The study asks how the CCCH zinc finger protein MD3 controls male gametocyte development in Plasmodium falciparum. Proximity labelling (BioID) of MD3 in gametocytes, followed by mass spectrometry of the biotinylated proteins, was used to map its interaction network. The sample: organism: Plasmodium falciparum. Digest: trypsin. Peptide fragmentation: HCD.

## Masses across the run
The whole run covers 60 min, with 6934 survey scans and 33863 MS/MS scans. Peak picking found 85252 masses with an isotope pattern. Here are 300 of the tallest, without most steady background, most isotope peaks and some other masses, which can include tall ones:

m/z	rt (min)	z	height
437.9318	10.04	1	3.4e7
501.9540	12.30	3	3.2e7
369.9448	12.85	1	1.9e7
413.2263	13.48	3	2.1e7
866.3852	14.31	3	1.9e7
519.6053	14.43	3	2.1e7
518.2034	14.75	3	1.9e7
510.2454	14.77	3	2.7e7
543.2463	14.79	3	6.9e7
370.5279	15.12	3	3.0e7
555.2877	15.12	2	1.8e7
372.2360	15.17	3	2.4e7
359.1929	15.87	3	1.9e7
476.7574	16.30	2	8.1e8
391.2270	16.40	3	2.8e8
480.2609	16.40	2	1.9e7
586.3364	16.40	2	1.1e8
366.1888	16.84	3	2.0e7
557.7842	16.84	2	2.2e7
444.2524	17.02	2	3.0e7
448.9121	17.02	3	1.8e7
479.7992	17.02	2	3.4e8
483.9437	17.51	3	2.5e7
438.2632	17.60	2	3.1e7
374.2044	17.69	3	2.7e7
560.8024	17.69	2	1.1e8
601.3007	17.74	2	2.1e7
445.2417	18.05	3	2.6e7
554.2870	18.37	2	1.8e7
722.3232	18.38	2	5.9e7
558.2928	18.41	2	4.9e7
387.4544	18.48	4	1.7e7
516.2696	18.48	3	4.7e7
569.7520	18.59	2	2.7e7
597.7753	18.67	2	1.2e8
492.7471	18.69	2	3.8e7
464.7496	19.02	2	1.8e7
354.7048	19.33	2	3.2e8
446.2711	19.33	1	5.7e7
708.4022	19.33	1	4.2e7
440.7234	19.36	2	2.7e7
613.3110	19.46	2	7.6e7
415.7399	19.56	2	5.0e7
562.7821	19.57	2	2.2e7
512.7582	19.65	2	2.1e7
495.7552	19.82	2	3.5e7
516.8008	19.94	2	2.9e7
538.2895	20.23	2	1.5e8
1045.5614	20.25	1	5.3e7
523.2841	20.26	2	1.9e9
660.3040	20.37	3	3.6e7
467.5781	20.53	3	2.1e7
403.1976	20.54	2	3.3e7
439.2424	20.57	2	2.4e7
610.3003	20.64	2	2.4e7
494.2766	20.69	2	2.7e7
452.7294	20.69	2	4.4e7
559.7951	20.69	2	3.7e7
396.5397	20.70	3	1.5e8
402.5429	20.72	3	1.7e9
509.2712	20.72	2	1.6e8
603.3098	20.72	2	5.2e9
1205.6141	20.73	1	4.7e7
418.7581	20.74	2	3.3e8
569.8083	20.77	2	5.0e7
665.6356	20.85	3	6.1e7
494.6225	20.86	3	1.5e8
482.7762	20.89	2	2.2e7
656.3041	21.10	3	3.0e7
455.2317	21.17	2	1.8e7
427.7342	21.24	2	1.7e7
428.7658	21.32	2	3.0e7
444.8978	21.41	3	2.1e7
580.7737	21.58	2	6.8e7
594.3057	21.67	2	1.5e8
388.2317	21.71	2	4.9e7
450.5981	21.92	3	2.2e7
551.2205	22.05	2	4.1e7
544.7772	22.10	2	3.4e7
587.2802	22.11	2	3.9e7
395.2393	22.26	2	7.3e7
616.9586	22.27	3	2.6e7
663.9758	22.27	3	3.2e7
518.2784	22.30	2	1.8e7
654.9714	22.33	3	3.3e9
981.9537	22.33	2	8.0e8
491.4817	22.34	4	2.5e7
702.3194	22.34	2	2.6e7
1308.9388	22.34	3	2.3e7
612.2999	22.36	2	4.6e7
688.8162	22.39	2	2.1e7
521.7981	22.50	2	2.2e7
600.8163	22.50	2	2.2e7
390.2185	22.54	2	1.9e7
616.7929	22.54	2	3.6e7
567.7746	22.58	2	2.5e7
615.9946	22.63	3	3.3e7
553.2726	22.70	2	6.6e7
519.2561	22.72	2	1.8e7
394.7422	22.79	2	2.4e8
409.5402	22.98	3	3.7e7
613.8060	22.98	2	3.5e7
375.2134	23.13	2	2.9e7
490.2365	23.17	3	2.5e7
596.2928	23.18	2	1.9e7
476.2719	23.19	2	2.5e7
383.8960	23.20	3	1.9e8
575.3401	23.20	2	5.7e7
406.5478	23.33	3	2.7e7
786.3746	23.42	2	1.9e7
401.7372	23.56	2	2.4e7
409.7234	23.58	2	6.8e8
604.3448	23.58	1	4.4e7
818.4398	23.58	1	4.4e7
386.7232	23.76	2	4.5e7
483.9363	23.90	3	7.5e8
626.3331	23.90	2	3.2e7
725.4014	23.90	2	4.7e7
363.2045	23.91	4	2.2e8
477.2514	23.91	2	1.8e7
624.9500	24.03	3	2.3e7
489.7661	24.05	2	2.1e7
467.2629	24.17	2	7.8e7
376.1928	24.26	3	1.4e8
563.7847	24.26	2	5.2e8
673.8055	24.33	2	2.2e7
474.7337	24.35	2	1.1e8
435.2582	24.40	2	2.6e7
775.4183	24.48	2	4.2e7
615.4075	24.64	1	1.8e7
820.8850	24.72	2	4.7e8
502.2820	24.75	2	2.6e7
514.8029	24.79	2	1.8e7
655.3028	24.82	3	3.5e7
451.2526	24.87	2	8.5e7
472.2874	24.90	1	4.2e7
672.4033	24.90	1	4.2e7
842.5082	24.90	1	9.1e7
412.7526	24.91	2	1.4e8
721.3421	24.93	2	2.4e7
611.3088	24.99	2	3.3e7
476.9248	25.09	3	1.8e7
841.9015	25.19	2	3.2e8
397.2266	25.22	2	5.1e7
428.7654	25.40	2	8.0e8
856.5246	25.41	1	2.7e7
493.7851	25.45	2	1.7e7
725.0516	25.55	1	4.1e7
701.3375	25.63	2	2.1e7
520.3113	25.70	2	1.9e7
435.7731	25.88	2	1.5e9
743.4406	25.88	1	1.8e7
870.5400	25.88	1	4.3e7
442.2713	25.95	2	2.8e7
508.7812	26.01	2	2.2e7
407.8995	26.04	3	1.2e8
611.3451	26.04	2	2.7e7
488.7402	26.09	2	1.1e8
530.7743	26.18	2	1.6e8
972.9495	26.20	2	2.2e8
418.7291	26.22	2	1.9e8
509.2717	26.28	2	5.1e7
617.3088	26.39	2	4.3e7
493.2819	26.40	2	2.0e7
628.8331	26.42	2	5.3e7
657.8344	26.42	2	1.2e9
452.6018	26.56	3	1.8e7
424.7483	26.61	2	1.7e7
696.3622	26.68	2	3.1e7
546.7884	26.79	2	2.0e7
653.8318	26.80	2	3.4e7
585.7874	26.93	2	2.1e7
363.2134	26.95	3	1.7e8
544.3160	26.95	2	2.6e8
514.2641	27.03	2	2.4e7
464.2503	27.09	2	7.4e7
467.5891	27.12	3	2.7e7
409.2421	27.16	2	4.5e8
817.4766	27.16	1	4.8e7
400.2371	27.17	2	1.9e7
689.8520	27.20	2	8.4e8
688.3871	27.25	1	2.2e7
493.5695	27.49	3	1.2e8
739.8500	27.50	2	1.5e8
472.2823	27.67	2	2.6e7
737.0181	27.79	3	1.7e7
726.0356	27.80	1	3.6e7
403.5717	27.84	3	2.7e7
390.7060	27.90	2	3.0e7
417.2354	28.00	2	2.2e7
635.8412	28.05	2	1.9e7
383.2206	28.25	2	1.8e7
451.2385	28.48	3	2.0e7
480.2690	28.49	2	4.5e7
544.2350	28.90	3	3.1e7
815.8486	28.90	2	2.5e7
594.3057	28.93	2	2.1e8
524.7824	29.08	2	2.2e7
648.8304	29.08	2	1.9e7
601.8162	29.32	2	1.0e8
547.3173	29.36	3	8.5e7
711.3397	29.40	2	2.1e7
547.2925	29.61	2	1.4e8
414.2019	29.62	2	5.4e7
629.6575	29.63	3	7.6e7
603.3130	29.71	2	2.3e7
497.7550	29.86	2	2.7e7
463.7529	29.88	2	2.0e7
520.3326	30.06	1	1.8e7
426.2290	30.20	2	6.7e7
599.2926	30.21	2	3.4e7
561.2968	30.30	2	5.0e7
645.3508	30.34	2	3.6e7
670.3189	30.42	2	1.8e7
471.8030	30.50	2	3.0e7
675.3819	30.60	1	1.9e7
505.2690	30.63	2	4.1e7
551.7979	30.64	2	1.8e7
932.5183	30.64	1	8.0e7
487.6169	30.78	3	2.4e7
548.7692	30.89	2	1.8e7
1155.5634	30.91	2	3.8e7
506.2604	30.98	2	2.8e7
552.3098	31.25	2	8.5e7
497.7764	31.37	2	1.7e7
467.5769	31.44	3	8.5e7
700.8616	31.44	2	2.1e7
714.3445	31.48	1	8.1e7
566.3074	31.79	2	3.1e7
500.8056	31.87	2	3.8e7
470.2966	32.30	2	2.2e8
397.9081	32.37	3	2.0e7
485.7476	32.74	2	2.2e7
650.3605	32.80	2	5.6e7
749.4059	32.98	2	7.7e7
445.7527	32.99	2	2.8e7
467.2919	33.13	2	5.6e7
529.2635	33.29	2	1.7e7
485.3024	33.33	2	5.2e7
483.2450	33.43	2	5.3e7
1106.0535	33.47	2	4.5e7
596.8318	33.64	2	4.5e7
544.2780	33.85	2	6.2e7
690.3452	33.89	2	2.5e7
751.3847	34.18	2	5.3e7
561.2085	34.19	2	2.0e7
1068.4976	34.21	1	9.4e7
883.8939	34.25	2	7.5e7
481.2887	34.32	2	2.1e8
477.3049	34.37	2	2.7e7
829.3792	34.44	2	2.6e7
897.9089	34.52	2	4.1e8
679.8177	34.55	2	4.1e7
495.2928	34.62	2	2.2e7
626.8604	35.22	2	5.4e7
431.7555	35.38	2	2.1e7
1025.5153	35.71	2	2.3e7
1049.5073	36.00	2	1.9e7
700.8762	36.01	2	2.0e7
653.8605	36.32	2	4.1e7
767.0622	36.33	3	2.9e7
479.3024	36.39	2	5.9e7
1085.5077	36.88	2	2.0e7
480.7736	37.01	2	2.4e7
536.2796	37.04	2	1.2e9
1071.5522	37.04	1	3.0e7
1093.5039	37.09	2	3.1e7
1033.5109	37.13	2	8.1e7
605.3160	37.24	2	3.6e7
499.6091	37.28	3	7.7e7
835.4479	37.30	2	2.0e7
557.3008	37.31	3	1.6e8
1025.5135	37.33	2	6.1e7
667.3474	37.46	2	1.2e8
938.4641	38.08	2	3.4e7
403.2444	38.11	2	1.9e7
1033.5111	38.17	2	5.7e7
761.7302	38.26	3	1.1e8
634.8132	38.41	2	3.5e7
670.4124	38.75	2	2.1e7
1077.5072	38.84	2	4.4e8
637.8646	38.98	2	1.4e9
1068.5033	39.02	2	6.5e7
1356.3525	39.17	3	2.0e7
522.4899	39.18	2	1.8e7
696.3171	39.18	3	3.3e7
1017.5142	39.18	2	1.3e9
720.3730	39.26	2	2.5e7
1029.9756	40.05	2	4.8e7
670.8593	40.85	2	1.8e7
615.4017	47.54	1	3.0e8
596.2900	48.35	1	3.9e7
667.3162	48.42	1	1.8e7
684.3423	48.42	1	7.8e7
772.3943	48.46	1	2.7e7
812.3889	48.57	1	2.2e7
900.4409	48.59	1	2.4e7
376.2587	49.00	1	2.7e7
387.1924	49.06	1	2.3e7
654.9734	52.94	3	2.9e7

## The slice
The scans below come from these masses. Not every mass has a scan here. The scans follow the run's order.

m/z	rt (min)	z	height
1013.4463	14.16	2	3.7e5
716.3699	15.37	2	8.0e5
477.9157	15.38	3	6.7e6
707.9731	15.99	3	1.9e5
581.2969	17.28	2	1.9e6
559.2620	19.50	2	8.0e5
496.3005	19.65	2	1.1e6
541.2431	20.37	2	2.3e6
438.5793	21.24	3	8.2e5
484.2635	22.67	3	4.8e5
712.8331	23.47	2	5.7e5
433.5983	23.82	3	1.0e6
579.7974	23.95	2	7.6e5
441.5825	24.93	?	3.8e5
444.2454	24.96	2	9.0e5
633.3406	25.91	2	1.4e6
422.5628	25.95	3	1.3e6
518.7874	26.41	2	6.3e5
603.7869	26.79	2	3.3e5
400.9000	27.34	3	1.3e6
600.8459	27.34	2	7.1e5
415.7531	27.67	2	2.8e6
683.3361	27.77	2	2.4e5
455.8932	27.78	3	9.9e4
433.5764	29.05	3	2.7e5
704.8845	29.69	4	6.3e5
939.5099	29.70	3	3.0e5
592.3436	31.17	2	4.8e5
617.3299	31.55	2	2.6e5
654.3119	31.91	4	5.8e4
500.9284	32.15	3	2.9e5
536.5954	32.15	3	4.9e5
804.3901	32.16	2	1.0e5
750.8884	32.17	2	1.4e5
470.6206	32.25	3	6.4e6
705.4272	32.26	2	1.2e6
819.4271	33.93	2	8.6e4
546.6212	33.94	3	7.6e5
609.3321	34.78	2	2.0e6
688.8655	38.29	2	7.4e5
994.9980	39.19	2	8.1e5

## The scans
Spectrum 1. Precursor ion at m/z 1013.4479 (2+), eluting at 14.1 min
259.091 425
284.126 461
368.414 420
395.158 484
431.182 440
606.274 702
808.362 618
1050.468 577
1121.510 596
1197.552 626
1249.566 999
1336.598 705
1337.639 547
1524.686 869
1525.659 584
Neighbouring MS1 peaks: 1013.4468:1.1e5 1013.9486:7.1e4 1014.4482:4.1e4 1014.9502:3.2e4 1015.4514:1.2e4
Assignments: {"606.274": "y6", "808.362": "y8 +TT", "1050.468": "y10 +NQ", "1121.510": "y11 +A", "1249.566": "y13 +GA", "1336.598": "y14 +S", "1524.686": "y16 +ST", "259.091": "b2 +EE", "431.182": "b4 +AT"}
Best match: EEATASTSGAANQTTGTDADK [high, 90%]

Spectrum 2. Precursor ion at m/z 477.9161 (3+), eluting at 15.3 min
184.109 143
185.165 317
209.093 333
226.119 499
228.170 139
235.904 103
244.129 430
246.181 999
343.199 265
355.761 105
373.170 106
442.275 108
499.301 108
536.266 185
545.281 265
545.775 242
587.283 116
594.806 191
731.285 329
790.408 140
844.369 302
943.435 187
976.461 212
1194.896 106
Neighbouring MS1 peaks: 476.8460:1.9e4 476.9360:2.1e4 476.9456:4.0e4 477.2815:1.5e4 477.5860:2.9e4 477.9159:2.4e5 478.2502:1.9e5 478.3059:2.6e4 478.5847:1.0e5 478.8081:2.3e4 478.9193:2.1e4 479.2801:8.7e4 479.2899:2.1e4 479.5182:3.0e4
Assignments: {"246.181": "y2 +VK", "790.408": "y7", "976.461": "y9 +GE", "545.281": "y10^2 +L", "594.806": "y11^2 +V", "244.129": "b2 +DK", "343.199": "b3 +V", "536.266": "b10^2", "228.170": "y2-18", "226.119": "b2-18", "373.170": "internal DKE"}
Best match: DKVLGEGDKEDVK [very high, 99%]

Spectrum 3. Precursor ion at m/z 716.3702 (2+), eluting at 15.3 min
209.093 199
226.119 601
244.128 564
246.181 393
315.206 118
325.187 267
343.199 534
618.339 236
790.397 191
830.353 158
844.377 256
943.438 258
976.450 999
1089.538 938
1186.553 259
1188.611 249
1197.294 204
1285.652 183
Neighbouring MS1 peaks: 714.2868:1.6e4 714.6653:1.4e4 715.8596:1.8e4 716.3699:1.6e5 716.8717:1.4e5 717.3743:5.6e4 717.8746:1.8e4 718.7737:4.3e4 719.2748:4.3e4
The same neutral mass as scan 2, at another charge and at about the same time. The peaks in common include that scan's b2, b3, y2, y7 and y9.
Assignments: {"246.181": "y2 +VK", "618.339": "y5 +KED", "790.397": "y7 +GD", "976.450": "y9 +GE", "1089.538": "y10 +L", "1188.611": "y11 +V", "244.128": "b2 +DK", "343.199": "b3 +V", "1186.553": "b11", "1285.652": "b12 +V", "226.119": "b2-18", "325.187": "b3-18", "315.206": "a3"}
Best match: DKVLGEGDKEDVK [very high, 99%]

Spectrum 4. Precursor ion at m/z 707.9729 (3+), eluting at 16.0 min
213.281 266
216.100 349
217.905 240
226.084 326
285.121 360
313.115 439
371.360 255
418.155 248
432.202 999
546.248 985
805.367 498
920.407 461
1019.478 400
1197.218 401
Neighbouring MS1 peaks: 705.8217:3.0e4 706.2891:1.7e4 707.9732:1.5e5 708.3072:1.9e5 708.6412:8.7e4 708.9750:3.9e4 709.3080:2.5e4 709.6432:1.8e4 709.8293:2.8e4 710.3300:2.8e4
Assignments: {"432.202": "y3 +PC(+57.02)R", "546.248": "y4 +N", "805.367": "y6 +MK", "920.407": "y7 +D", "1019.478": "y8 +V", "216.100": "b3 +SGA", "313.115": "b4-17"}
Best match: SGANENSNNNTVDMKNPC(+57.02)R [high, 90%]

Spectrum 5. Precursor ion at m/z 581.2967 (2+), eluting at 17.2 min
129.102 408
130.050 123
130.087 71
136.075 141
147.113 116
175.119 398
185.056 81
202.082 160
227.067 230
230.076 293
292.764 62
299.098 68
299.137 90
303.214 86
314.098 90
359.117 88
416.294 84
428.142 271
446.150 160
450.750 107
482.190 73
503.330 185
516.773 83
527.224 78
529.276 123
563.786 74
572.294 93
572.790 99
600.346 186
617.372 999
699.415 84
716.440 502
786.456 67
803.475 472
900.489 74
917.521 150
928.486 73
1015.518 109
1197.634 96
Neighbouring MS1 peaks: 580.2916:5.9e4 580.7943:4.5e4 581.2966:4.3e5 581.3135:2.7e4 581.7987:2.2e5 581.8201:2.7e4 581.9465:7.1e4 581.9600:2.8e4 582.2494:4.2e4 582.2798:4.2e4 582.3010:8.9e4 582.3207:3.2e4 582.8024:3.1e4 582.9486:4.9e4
Assignments: {"175.119": "y1 +R", "303.214": "y2 +K", "416.294": "y3 +L", "503.330": "y4 +S", "617.372": "y5 +N", "716.440": "y6 +V", "803.475": "y7 +S", "917.521": "y8 +N", "516.773": "y9^2 +D", "130.050": "b1 +(+42.01)-S", "359.117": "b3 +DN", "446.150": "b4 +S", "600.346": "y5-17", "699.415": "y6-17", "786.456": "y7-17", "900.489": "y8-17", "450.750": "y8-17^2", "1015.518": "y9-17", "227.067": "b2-18", "428.142": "b4-18", "572.294": "precursor-18^2", "572.790": "precursor-17^2", "202.082": "internal NS", "230.076": "internal DN"}
Best match: (+42.01)-SDNSVNSLKR [very high, 99%]

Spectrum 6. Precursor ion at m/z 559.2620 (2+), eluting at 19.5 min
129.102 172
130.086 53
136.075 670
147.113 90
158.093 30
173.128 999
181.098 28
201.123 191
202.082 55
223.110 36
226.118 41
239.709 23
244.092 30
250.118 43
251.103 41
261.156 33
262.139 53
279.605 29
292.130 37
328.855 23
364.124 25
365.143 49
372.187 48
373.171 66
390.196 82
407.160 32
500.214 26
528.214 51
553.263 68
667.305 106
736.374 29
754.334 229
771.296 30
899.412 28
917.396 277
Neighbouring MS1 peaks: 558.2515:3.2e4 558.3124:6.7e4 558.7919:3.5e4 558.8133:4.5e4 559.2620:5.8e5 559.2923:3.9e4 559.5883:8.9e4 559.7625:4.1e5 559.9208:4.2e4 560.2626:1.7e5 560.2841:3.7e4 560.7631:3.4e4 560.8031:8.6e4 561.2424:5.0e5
Assignments: {"147.113": "y1 +K", "262.139": "y2 +D", "390.196": "y3 +Q", "553.263": "y4 +Y", "667.305": "y5 +N", "754.334": "y6 +S", "917.396": "y7 +Y", "201.123": "b2 +SL", "129.102": "y1-18", "130.086": "y1-17", "372.187": "y3-18", "373.171": "y3-17", "173.128": "a2", "202.082": "internal SN", "244.092": "internal QD", "251.103": "internal YS", "292.130": "internal YQ", "365.143": "internal YSN", "136.075": "immonium Y"}
Best match: SLYSNYQDK [very high, 99%]

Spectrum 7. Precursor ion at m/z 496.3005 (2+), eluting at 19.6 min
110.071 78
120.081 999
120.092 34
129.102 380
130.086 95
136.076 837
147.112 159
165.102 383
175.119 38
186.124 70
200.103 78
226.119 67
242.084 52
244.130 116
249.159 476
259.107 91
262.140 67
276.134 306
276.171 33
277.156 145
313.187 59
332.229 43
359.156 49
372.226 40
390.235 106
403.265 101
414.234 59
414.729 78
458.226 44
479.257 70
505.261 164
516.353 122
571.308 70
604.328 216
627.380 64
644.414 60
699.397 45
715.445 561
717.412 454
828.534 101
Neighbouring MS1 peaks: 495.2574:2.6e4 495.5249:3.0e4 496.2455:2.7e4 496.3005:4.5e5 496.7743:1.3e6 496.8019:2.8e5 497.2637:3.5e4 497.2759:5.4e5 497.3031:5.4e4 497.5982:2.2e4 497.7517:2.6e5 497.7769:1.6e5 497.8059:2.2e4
Assignments: {"147.112": "y1 +K", "332.229": "y3 +GK", "403.265": "y4 +A", "516.353": "y5 +L", "644.414": "y6 +Q", "715.445": "y7 +A", "828.534": "y8 +L", "277.156": "b2 +YL", "129.102": "y1-18", "130.086": "y1-17", "627.380": "y6-17", "414.234": "b8-18^2", "414.729": "b8-17^2", "249.159": "a2", "186.124": "internal GK", "200.103": "internal AQ", "313.187": "internal LAQ", "136.076": "immonium Y"}
Best match: YLAQLAGKK [very high, 99%]
Probable second peptide in the scan: FQIVDKDK/2 at m/z 496.77, with y2 262.140, b2 276.134, y3 390.235, y4 505.261, y5 604.328, y6 717.412

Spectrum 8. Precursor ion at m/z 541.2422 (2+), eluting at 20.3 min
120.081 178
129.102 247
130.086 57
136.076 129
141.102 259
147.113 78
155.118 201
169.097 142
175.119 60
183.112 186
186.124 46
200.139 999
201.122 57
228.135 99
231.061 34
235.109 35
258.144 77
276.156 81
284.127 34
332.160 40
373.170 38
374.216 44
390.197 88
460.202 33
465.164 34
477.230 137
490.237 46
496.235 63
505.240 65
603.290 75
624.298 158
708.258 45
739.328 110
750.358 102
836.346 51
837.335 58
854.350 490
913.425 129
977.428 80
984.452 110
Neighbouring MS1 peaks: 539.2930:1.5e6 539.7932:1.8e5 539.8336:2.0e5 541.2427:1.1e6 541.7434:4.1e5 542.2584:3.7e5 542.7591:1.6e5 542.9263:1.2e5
Assignments: {"147.113": "y1 +K", "276.156": "y2 +E", "390.197": "y3 +N", "477.230": "y4 +S", "624.298": "y5 +F", "739.328": "y6 +D", "854.350": "y7 +D", "228.135": "b2 +NI", "129.102": "y1-18", "130.086": "y1-17", "258.144": "y2-18", "373.170": "y3-17", "460.202": "y4-17", "836.346": "y7-18", "200.139": "a2", "231.061": "internal DD", "235.109": "internal FS", "465.164": "internal DDFS", "120.081": "immonium F"}
Best match: NIDDFSNEK [very high, 99%]

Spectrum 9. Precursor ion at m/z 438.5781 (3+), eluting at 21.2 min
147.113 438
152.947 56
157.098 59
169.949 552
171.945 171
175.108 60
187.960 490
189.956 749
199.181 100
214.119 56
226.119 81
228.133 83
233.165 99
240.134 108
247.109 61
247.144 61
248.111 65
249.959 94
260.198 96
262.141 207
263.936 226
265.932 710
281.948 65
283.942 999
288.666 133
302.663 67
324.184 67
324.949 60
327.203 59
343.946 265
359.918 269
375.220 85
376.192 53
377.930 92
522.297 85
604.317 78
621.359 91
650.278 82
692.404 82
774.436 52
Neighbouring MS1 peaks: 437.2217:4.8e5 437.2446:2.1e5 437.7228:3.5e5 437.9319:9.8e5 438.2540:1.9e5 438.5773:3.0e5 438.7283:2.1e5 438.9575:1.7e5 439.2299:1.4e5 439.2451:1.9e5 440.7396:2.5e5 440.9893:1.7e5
Assignments: {"147.113": "y1 +K", "262.141": "y2 +D", "375.220": "y3 +I", "522.297": "y4 +F", "621.359": "y5 +V", "692.404": "y6 +A", "240.134": "b2-18", "604.317": "b5-18", "302.663": "b5-18^2", "774.436": "b7-18"}
Best match: EKLNHAVFIDK [very high, 99%]

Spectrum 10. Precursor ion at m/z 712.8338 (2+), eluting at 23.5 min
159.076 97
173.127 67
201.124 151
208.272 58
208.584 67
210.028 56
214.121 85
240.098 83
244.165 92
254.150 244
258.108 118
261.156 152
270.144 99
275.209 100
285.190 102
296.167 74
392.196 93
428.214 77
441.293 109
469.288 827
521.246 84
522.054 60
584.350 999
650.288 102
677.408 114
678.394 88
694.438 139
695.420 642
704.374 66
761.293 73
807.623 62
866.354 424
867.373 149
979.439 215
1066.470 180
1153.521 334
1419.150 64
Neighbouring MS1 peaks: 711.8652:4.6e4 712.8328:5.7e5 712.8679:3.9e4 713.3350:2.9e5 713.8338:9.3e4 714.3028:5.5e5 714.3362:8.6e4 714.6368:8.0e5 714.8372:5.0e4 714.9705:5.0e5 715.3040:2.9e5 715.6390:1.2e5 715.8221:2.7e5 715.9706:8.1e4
Assignments: {"261.156": "y2 +NK", "392.196": "y3 +M", "521.246": "y4 +E", "650.288": "y5 +E", "866.354": "y7 +SE", "979.439": "y8 +I", "1066.470": "y9 +S", "159.076": "b2 +GT", "254.150": "b3-18", "428.214": "b5-18", "244.165": "a3"}
Best match: GTISSISEEEMNK [very high, 99%]

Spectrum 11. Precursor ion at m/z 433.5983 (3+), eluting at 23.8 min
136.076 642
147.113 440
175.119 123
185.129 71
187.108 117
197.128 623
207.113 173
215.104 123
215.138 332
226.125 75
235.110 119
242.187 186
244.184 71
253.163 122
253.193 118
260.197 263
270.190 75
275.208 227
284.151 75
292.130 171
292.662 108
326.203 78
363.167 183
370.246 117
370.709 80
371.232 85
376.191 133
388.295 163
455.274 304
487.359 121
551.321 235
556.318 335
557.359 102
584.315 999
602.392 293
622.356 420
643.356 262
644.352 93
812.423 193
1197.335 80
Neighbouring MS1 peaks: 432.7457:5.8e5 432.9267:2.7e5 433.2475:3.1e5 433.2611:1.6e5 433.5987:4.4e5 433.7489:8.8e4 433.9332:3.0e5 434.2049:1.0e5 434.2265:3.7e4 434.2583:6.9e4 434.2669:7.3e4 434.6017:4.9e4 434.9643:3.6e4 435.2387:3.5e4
Assignments: {"147.113": "y1 +K", "275.208": "y2 +K", "388.295": "y3 +L", "487.359": "y4 +V", "244.184": "y4^2", "602.392": "y5 +D", "270.190": "b2 +IR", "455.274": "b4 +AN", "584.315": "b5 +E", "292.662": "b5^2", "812.423": "b7 +LD", "253.163": "b2-17", "284.151": "b5-17^2", "556.318": "a5"}
Best match: IRANELDVLKK [very high, 99%]

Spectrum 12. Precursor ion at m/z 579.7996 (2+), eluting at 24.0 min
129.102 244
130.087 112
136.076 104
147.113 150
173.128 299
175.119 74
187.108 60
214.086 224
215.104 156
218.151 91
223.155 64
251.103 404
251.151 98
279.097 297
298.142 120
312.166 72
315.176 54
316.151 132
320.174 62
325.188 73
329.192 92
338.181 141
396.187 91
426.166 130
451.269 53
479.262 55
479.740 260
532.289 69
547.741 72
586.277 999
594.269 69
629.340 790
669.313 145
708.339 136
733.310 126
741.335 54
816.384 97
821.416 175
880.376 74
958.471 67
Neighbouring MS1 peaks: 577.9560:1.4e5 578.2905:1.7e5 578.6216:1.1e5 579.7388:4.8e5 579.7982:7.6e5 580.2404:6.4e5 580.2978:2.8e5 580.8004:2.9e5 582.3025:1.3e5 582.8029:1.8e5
Assignments: {"147.113": "y1 +K", "218.151": "y2 +A", "479.262": "y4 +NF", "708.339": "y6 +ND", "821.416": "y7 +L", "958.471": "y8 +H", "479.740": "y8^2", "338.181": "b3 +SIH", "451.269": "b4 +L", "129.102": "y1-18", "130.087": "y1-17", "320.174": "b3-18", "173.128": "a2"}
Best match: SIHLNDNFAK [very high, 99%]
Probable second peptide in the scan: DYFM(+15.99)PC(+57.02)PGR/2 at m/z 579.74, with y1 175.119, b2 279.097, y3 329.192, b3 426.166, y5 586.277, y6 733.310, y7 880.376

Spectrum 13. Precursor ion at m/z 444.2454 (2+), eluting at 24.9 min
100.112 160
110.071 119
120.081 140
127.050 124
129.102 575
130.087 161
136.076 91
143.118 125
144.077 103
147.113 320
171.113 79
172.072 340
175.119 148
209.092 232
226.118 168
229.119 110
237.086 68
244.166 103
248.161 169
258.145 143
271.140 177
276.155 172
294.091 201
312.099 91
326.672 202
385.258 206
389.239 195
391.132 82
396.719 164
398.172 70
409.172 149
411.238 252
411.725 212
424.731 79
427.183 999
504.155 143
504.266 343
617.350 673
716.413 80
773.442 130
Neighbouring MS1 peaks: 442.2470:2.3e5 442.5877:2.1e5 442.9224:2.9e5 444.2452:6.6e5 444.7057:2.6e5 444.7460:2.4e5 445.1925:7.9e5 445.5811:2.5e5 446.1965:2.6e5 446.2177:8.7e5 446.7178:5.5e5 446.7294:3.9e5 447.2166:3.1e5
Assignments: {"147.113": "y1 +K", "276.155": "y2 +E", "389.239": "y3 +L", "504.266": "y4 +D", "617.350": "y5 +I", "716.413": "y6 +V", "773.442": "y7 +G", "172.072": "b2 +NG", "271.140": "b3 +V", "129.102": "y1-18", "130.087": "y1-17", "258.145": "y2-18", "144.077": "a2"}
Best match: NGVIDLEK [very high, 99%]

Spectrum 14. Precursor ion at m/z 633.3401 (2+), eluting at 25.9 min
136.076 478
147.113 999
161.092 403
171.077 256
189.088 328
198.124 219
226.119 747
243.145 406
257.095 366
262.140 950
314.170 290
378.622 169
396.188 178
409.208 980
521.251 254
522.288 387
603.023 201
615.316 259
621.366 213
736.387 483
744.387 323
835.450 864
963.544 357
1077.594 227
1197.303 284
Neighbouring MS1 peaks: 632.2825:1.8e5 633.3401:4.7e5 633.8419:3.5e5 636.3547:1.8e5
Assignments: {"147.113": "y1 +K", "262.140": "y2 +D", "409.208": "y3 +F", "522.288": "y4 +I", "621.366": "y5 +V", "736.387": "y6 +D", "835.450": "y7 +V", "963.544": "y8 +K", "1077.594": "y9 +N", "189.088": "b2 +ST", "744.387": "b7", "171.077": "b2-18", "161.092": "a2", "243.145": "internal NK", "314.170": "internal VDV"}
Best match: STNKVDVIFDK [very high, 99%]

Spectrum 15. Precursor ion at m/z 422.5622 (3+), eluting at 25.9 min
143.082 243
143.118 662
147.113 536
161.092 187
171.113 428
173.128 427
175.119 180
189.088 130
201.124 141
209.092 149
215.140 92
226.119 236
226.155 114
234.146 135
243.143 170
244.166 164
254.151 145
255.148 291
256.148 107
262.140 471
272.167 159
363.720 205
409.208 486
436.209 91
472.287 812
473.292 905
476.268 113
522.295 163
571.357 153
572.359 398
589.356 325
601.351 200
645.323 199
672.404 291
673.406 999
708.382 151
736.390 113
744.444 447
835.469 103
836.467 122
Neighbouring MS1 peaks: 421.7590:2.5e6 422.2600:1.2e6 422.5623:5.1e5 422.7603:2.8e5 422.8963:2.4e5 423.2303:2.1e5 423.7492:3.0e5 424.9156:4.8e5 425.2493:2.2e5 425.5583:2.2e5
Same neutral mass as scan 14, at another charge and at about the same time. Shared peaks include that scan's b2, y1, y2, y3, y4 and y6.
Assignments: {"147.113": "y1 +K", "262.140": "y2 +D", "409.208": "y3 +F", "522.295": "y4 +I", "736.390": "y6 +DV", "189.088": "b2 +ST", "645.323": "b6", "161.092": "a2"}
Best match: STNKVDVIFDK [very high, 99%]

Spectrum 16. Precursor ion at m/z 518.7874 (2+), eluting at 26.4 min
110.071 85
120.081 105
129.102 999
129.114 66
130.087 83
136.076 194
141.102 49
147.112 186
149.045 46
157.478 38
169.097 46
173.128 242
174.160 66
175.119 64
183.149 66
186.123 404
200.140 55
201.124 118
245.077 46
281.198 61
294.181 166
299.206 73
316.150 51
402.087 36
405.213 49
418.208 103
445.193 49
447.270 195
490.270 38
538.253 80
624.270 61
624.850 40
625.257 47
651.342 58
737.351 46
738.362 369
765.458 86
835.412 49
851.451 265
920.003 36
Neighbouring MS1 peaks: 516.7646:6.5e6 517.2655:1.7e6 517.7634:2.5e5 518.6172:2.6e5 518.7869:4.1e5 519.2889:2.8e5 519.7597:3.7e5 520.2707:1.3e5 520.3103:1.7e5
Assignments: {"147.112": "y1 +K", "294.181": "y2 +F", "538.253": "y4 +DE", "651.342": "y5 +L", "738.362": "y6 +S", "851.451": "y7 +I", "490.270": "y8^2 +K", "186.123": "b2 +GK", "299.206": "b3 +I", "129.102": "y1-18", "130.087": "y1-17", "405.213": "y3-18", "169.097": "b2-17", "281.198": "b3-18", "173.128": "internal IS-28", "201.124": "internal IS", "245.077": "internal DE", "316.150": "internal SLD", "445.193": "internal SLDE", "120.081": "immonium F"}
Best match: GKISLDEFK [very high, 99%]

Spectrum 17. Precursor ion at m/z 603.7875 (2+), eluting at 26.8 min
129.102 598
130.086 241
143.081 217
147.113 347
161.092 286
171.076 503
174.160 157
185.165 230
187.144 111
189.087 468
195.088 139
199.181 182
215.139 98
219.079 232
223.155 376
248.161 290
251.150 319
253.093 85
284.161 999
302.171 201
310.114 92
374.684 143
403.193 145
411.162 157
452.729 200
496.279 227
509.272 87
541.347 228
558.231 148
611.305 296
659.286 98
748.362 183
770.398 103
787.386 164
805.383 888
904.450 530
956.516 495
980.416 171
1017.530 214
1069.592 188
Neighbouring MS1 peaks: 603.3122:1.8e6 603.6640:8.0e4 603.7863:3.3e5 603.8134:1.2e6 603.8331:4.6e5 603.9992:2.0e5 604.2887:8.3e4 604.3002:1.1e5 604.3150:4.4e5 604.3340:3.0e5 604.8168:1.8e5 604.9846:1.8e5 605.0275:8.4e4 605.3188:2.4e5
Assignments: {"147.113": "y1 +K", "129.102": "y1-18", "130.086": "y1-17", "219.079": "a2"}
Best match: DMSQELELNK [low, 60%]
Probable second peptide in the scan: STLVGHDTFTK/2 at m/z 603.31, with b2 189.087, y2 248.161, b3 302.171, y4 496.279, y5 611.305, y6 748.362, y7 805.383, y8 904.450, y9 1017.530

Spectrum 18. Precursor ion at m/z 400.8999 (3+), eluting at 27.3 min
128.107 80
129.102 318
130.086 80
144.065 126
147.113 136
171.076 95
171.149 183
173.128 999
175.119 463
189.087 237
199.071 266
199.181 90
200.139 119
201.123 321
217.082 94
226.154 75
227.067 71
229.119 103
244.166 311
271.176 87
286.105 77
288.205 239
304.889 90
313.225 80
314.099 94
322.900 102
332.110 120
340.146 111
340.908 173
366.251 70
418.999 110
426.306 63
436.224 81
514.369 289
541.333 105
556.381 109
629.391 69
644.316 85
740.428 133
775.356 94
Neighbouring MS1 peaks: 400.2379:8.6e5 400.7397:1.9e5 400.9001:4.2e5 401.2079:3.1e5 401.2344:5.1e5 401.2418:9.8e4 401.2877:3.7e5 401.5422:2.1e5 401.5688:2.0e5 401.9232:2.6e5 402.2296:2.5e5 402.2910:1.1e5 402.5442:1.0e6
Assignments: {"147.113": "y1 +K", "244.166": "y2 +P", "556.381": "y5 +AKI", "201.123": "b2 +SI", "129.102": "y1-18", "130.086": "y1-17", "226.154": "y2-18", "173.128": "a2", "313.225": "internal IAK", "314.099": "internal DTD-18", "332.110": "internal DTD", "426.306": "internal IAKI"}
Best match: SIDTDIAKIPK [high, 90%]

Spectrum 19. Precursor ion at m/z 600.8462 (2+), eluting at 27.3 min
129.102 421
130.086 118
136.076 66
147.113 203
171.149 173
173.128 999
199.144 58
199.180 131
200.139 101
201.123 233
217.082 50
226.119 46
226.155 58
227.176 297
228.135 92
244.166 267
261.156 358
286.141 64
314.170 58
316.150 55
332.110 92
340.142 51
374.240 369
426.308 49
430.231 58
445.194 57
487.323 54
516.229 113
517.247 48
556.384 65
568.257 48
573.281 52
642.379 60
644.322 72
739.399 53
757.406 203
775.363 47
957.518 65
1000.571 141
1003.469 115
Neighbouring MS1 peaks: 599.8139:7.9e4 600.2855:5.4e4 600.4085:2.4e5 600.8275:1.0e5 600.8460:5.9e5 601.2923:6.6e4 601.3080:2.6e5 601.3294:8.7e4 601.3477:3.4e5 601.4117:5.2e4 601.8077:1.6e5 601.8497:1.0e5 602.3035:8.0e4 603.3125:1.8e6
The same neutral mass as scan 18, at another charge and at about the same time. The peaks in common include scan 18's b2, y1, y2 and y5.
Assignments: {"147.113": "y1 +K", "244.166": "y2 +P", "556.384": "y5 +AKI", "1000.571": "y9", "201.123": "b2 +SI", "316.150": "b3 +D", "957.518": "b9", "129.102": "y1-18", "130.086": "y1-17", "226.155": "y2-18", "173.128": "a2", "332.110": "internal DTD", "426.308": "internal IAKI", "445.194": "internal IDTD"}
Best match: SIDTDIAKIPK [very high, 99%]
Probable second peptide in the scan: VVDLMAHMASK/2 at m/z 601.31, with b2 199.144, b3 314.170, y5 573.281, y6 644.322, y7 775.363, y9 1003.469

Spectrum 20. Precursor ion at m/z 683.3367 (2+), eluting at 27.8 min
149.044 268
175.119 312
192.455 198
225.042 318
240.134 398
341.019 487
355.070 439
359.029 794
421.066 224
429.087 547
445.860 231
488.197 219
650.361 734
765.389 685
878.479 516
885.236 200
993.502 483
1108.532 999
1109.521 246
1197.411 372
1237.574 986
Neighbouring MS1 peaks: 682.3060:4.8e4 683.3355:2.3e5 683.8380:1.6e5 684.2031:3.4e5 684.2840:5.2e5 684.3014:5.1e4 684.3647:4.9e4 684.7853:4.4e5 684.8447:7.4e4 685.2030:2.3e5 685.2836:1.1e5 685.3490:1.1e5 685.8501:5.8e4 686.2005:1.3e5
Assignments: {"175.119": "y1 +R", "650.361": "y5", "765.389": "y6 +D", "878.479": "y7 +I", "993.502": "y8 +D", "1108.532": "y9 +D", "1237.574": "y10 +E", "488.197": "b4", "240.134": "b2-18"}
Best match: KEDDIDFTNLR [very high, 99%]

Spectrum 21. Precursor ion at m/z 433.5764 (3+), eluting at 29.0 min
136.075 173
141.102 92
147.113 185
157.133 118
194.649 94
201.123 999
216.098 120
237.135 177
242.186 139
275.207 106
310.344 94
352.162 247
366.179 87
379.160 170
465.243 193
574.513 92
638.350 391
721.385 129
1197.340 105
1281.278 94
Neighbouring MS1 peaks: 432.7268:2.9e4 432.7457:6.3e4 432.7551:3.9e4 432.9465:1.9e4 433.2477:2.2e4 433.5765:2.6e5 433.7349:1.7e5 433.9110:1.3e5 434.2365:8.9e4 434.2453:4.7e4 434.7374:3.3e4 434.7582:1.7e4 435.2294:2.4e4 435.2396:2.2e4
Assignments: {"147.113": "y1 +K", "275.207": "y2 +K", "194.649": "y3^2 +I", "721.385": "y6 +SDM", "237.135": "b2 +VH", "352.162": "b3 +D", "465.243": "b4 +L", "366.179": "internal HDL"}
Best match: VHDLISDMIKK [very high, 99%]

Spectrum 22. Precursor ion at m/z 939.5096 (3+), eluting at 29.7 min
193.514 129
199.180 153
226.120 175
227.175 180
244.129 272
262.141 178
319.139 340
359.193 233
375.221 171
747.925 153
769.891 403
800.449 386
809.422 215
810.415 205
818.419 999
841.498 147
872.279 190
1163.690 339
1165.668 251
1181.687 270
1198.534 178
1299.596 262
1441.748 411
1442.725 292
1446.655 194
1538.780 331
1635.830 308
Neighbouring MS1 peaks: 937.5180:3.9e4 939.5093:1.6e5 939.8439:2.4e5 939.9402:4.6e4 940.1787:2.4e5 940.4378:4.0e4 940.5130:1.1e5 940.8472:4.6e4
Assignments: {"262.141": "y2 +DK", "375.221": "y3 +L", "800.449": "y7", "1538.780": "y15", "769.891": "y15^2", "1635.830": "y16 +P", "818.419": "y16^2", "227.175": "b2 +LL", "1181.687": "b10", "244.129": "y2-18", "809.422": "y16-18^2", "1163.690": "b10-18", "199.180": "a2"}
Best match: LLDKINEIKNPPPANSGNTPNTLLDK [high, 90%]
Probable second peptide in the scan: GNFLFTSESVNEGHPDK/2 at m/z 939.44, with b3 319.139, y3 359.193, y11 1198.534, y13 1446.655

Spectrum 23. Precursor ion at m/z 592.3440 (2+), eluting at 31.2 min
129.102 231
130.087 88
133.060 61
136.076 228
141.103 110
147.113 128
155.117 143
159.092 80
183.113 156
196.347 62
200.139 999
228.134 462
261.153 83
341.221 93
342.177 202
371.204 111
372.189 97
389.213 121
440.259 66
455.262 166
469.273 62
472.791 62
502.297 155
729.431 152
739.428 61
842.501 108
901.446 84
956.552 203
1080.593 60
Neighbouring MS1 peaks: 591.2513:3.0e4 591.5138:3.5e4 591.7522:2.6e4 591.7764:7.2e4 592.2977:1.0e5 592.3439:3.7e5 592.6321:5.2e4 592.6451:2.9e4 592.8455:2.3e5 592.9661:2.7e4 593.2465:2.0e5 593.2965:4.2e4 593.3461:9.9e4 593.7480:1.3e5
Assignments: {"147.113": "y1 +K", "261.153": "y2 +N", "389.213": "y3 +Q", "502.297": "y4 +I", "729.431": "y6 +NI", "842.501": "y7 +I", "956.552": "y8 +N", "228.134": "b2 +NI", "342.177": "b3 +N", "455.262": "b4 +I", "129.102": "y1-18", "130.087": "y1-17", "371.204": "y3-18", "372.189": "y3-17", "200.139": "a2"}
Best match: NININIIQNK [very high, 99%]

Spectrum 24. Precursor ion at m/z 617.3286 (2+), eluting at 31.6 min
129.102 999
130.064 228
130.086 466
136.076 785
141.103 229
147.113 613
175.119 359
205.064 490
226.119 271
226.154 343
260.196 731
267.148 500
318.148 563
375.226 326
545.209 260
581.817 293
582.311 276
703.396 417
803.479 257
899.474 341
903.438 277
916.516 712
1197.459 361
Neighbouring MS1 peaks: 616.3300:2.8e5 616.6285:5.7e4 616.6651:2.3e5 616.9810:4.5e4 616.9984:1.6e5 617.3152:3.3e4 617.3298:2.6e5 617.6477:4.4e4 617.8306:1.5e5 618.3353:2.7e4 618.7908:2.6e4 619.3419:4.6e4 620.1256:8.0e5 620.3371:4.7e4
Assignments: {"147.113": "y1 +K", "260.196": "y2 +L", "375.226": "y3 +D", "703.396": "y6 +NTL", "916.516": "y8 +NV", "205.064": "b2 +M(+15.99)G", "318.148": "b3 +I", "129.102": "y1-18", "130.086": "y1-17", "899.474": "y8-17"}
Best match: M(+15.99)GINVNTLDLK [very high, 99%]

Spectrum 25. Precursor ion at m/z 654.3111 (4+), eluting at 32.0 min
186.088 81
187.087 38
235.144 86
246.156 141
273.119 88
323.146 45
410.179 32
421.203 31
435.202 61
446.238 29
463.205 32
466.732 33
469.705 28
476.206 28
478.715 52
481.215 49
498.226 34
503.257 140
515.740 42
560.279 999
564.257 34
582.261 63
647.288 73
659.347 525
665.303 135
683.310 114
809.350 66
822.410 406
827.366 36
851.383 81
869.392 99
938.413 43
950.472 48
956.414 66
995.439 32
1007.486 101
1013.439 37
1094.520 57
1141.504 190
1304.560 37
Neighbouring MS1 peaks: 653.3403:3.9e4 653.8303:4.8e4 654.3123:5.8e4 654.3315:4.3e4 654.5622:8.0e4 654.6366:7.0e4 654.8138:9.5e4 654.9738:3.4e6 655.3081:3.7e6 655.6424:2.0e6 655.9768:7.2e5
Assignments: no ion series assigned
Best match: no reliable match

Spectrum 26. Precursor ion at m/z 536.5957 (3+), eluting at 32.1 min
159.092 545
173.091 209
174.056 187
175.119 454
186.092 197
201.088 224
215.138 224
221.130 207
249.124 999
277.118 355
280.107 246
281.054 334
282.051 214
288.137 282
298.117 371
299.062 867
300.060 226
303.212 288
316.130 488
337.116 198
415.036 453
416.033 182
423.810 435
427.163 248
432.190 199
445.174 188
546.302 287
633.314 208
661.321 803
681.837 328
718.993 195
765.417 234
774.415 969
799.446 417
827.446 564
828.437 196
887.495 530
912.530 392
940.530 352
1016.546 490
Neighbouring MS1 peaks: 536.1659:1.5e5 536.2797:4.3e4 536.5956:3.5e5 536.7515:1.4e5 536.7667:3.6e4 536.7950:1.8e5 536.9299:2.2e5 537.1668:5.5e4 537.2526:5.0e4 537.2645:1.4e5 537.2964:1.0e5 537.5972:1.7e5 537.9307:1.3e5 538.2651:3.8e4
Assignments: {"175.119": "y1 +R", "303.212": "y2 +K", "546.302": "y4 +NE", "661.321": "y5 +D", "774.415": "y6 +L", "887.495": "y7 +I", "1016.546": "y8 +E", "277.118": "b2 +FE", "249.124": "a2", "427.163": "internal EEW-18", "445.174": "internal EEW", "159.092": "immonium W"}
Best match: FEEWEILDNEKR [very high, 99%]

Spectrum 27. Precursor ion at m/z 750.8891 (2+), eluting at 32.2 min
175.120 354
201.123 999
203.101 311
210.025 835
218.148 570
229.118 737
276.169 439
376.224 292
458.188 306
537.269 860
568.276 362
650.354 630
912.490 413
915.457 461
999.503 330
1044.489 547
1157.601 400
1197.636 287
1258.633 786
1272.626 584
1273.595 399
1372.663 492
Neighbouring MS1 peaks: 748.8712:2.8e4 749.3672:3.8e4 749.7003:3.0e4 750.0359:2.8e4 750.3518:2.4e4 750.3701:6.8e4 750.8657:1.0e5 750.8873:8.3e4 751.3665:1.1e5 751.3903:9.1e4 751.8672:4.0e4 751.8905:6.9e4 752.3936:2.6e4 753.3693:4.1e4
Assignments: {"175.120": "y1 +R", "276.169": "y2 +T", "568.276": "y4 +YE", "915.457": "y7 +SFI", "1044.489": "y8 +E", "1157.601": "y9 +L", "1258.633": "y10 +T", "1372.663": "y11 +N"}
Best match: KNTLESFIYETR [very high, 99%]

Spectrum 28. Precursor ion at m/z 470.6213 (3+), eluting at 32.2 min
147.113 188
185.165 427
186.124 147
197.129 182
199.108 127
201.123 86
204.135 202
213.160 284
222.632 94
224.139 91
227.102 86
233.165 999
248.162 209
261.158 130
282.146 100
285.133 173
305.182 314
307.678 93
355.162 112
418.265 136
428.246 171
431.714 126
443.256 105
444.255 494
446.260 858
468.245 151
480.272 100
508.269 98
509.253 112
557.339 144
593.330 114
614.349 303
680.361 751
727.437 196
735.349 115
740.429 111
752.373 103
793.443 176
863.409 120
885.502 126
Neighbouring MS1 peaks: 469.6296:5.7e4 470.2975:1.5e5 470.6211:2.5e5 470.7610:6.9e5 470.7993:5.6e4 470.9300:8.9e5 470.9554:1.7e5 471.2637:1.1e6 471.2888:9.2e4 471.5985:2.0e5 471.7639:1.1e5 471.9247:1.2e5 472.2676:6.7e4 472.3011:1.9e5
Assignments: {"444.255": "y4", "222.632": "y4^2", "557.339": "y5 +L", "740.429": "b7", "201.123": "a2"}
Best match: LDIGKNVILPTAR [high, 90%]

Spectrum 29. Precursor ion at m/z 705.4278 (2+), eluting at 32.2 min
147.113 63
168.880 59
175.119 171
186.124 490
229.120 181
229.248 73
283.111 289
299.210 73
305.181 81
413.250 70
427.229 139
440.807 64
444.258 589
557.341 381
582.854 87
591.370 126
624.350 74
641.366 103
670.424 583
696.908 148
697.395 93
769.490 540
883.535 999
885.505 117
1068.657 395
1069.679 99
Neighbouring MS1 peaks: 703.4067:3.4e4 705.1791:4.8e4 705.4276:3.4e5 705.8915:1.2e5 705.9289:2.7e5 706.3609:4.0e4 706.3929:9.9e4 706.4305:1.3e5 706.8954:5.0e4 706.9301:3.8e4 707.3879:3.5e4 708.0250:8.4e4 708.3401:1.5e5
Assignments: {"175.119": "y1 +R", "444.258": "y4 +PTA", "557.341": "y5 +L", "670.424": "y6 +I", "769.490": "y7 +V", "883.535": "y8 +N", "1068.657": "y10 +GK", "591.370": "y11^2 +I", "229.120": "b2 +LD", "641.366": "b6", "582.854": "b11^2", "427.229": "y4-17", "696.908": "precursor-17^2", "186.124": "internal GK", "299.210": "internal IGK", "413.250": "internal IGKN"}
Best match: LDIGKNVILPTAR [very high, 99%]

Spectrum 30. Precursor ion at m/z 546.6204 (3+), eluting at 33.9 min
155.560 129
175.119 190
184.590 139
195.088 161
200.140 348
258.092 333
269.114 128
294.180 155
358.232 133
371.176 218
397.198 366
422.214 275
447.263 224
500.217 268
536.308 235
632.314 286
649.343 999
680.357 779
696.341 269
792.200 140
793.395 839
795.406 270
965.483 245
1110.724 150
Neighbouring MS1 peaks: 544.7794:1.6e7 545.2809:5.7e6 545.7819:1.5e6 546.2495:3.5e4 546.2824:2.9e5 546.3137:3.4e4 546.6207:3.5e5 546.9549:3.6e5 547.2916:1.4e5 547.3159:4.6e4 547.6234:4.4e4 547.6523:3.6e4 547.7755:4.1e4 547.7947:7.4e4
Assignments: {"294.180": "y2 +FK", "536.308": "y4 +IE", "696.341": "y5 +C(+57.02)", "793.395": "y6 +P", "397.198": "y6^2", "422.214": "b4", "649.343": "b7 +IGG", "632.314": "b7-17", "200.140": "a2", "195.088": "internal GH", "258.092": "internal PC(+57.02)", "371.176": "internal PC(+57.02)I", "500.217": "internal PC(+57.02)IE"}
Best match: NIGHIGGPVPC(+57.02)IEFK [high, 90%]

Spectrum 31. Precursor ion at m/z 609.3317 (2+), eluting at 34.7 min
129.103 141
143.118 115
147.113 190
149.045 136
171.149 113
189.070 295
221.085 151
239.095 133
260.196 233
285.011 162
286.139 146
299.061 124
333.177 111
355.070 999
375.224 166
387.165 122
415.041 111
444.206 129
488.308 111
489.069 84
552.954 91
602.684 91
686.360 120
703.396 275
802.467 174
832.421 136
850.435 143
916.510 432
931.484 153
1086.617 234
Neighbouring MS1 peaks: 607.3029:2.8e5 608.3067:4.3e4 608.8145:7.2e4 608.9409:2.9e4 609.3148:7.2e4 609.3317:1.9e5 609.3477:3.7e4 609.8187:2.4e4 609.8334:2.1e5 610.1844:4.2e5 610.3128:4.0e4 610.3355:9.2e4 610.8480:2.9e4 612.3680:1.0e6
Against scan 24, this peptide measures about 15.99 Da lighter. Recurring here: scan 24's y1, y2, y3, y6 and y8. Moved by the same mass: that scan's b2 to 189.070.
Assignments: {"147.113": "y1 +K", "260.196": "y2 +L", "375.224": "y3 +D", "488.308": "y4 +L", "703.396": "y6 +NT", "802.467": "y7 +V", "916.510": "y8 +N", "1086.617": "y10 +GI", "189.070": "b2 +MG", "129.103": "y1-18"}
Best match: MGINVNTLDLK [very high, 99%]

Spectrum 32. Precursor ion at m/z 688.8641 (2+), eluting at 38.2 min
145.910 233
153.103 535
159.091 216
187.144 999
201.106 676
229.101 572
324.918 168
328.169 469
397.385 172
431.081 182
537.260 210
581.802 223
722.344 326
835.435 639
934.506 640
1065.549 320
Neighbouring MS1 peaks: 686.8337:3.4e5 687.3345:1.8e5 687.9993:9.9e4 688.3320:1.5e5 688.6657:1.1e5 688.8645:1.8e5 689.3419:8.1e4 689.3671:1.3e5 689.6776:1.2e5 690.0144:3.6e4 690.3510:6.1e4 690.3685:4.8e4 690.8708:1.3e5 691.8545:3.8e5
Assignments: {"537.260": "y4", "722.344": "y6 +NA", "835.435": "y7 +I", "934.506": "y8 +V", "1065.549": "y9 +M", "581.802": "y10^2 +P", "187.144": "a2", "201.106": "internal PM-28", "229.101": "internal PM", "328.169": "internal PMV"}
Best match: TIPMVINAFNEK [very high, 99%]

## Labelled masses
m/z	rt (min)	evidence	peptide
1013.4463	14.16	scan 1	EEATASTSGAANQTTGTDADK
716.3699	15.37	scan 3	DKVLGEGDKEDVK
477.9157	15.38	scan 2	DKVLGEGDKEDVK
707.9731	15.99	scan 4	SGANENSNNNTVDMKNPC(+57.02)R
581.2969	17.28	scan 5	(+42.01)-SDNSVNSLKR
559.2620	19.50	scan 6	SLYSNYQDK
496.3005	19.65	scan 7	YLAQLAGKK
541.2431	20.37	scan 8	NIDDFSNEK
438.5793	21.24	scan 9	EKLNHAVFIDK
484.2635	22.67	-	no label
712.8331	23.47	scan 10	GTISSISEEEMNK
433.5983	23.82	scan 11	IRANELDVLKK
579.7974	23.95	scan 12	SIHLNDNFAK
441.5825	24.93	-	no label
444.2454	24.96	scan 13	NGVIDLEK
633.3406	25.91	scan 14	STNKVDVIFDK
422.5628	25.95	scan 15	STNKVDVIFDK
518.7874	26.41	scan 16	GKISLDEFK
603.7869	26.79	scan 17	DMSQELELNK (uncertain)
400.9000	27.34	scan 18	SIDTDIAKIPK
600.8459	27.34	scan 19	SIDTDIAKIPK
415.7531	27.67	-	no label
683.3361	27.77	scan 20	KEDDIDFTNLR
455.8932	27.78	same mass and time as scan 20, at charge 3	KEDDIDFTNLR
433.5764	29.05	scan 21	VHDLISDMIKK
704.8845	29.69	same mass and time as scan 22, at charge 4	LLDKINEIKNPPPANSGNTPNTLLDK
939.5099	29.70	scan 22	LLDKINEIKNPPPANSGNTPNTLLDK
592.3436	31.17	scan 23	NININIIQNK
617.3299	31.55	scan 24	M(+15.99)GINVNTLDLK
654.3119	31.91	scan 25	no label
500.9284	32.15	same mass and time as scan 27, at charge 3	KNTLESFIYETR
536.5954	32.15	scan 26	FEEWEILDNEKR
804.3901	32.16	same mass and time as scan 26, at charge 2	FEEWEILDNEKR
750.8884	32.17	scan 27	KNTLESFIYETR
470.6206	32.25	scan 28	LDIGKNVILPTAR
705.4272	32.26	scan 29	LDIGKNVILPTAR
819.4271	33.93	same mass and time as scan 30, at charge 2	NIGHIGGPVPC(+57.02)IEFK
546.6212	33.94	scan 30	NIGHIGGPVPC(+57.02)IEFK
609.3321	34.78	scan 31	MGINVNTLDLK
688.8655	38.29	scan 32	TIPMVINAFNEK
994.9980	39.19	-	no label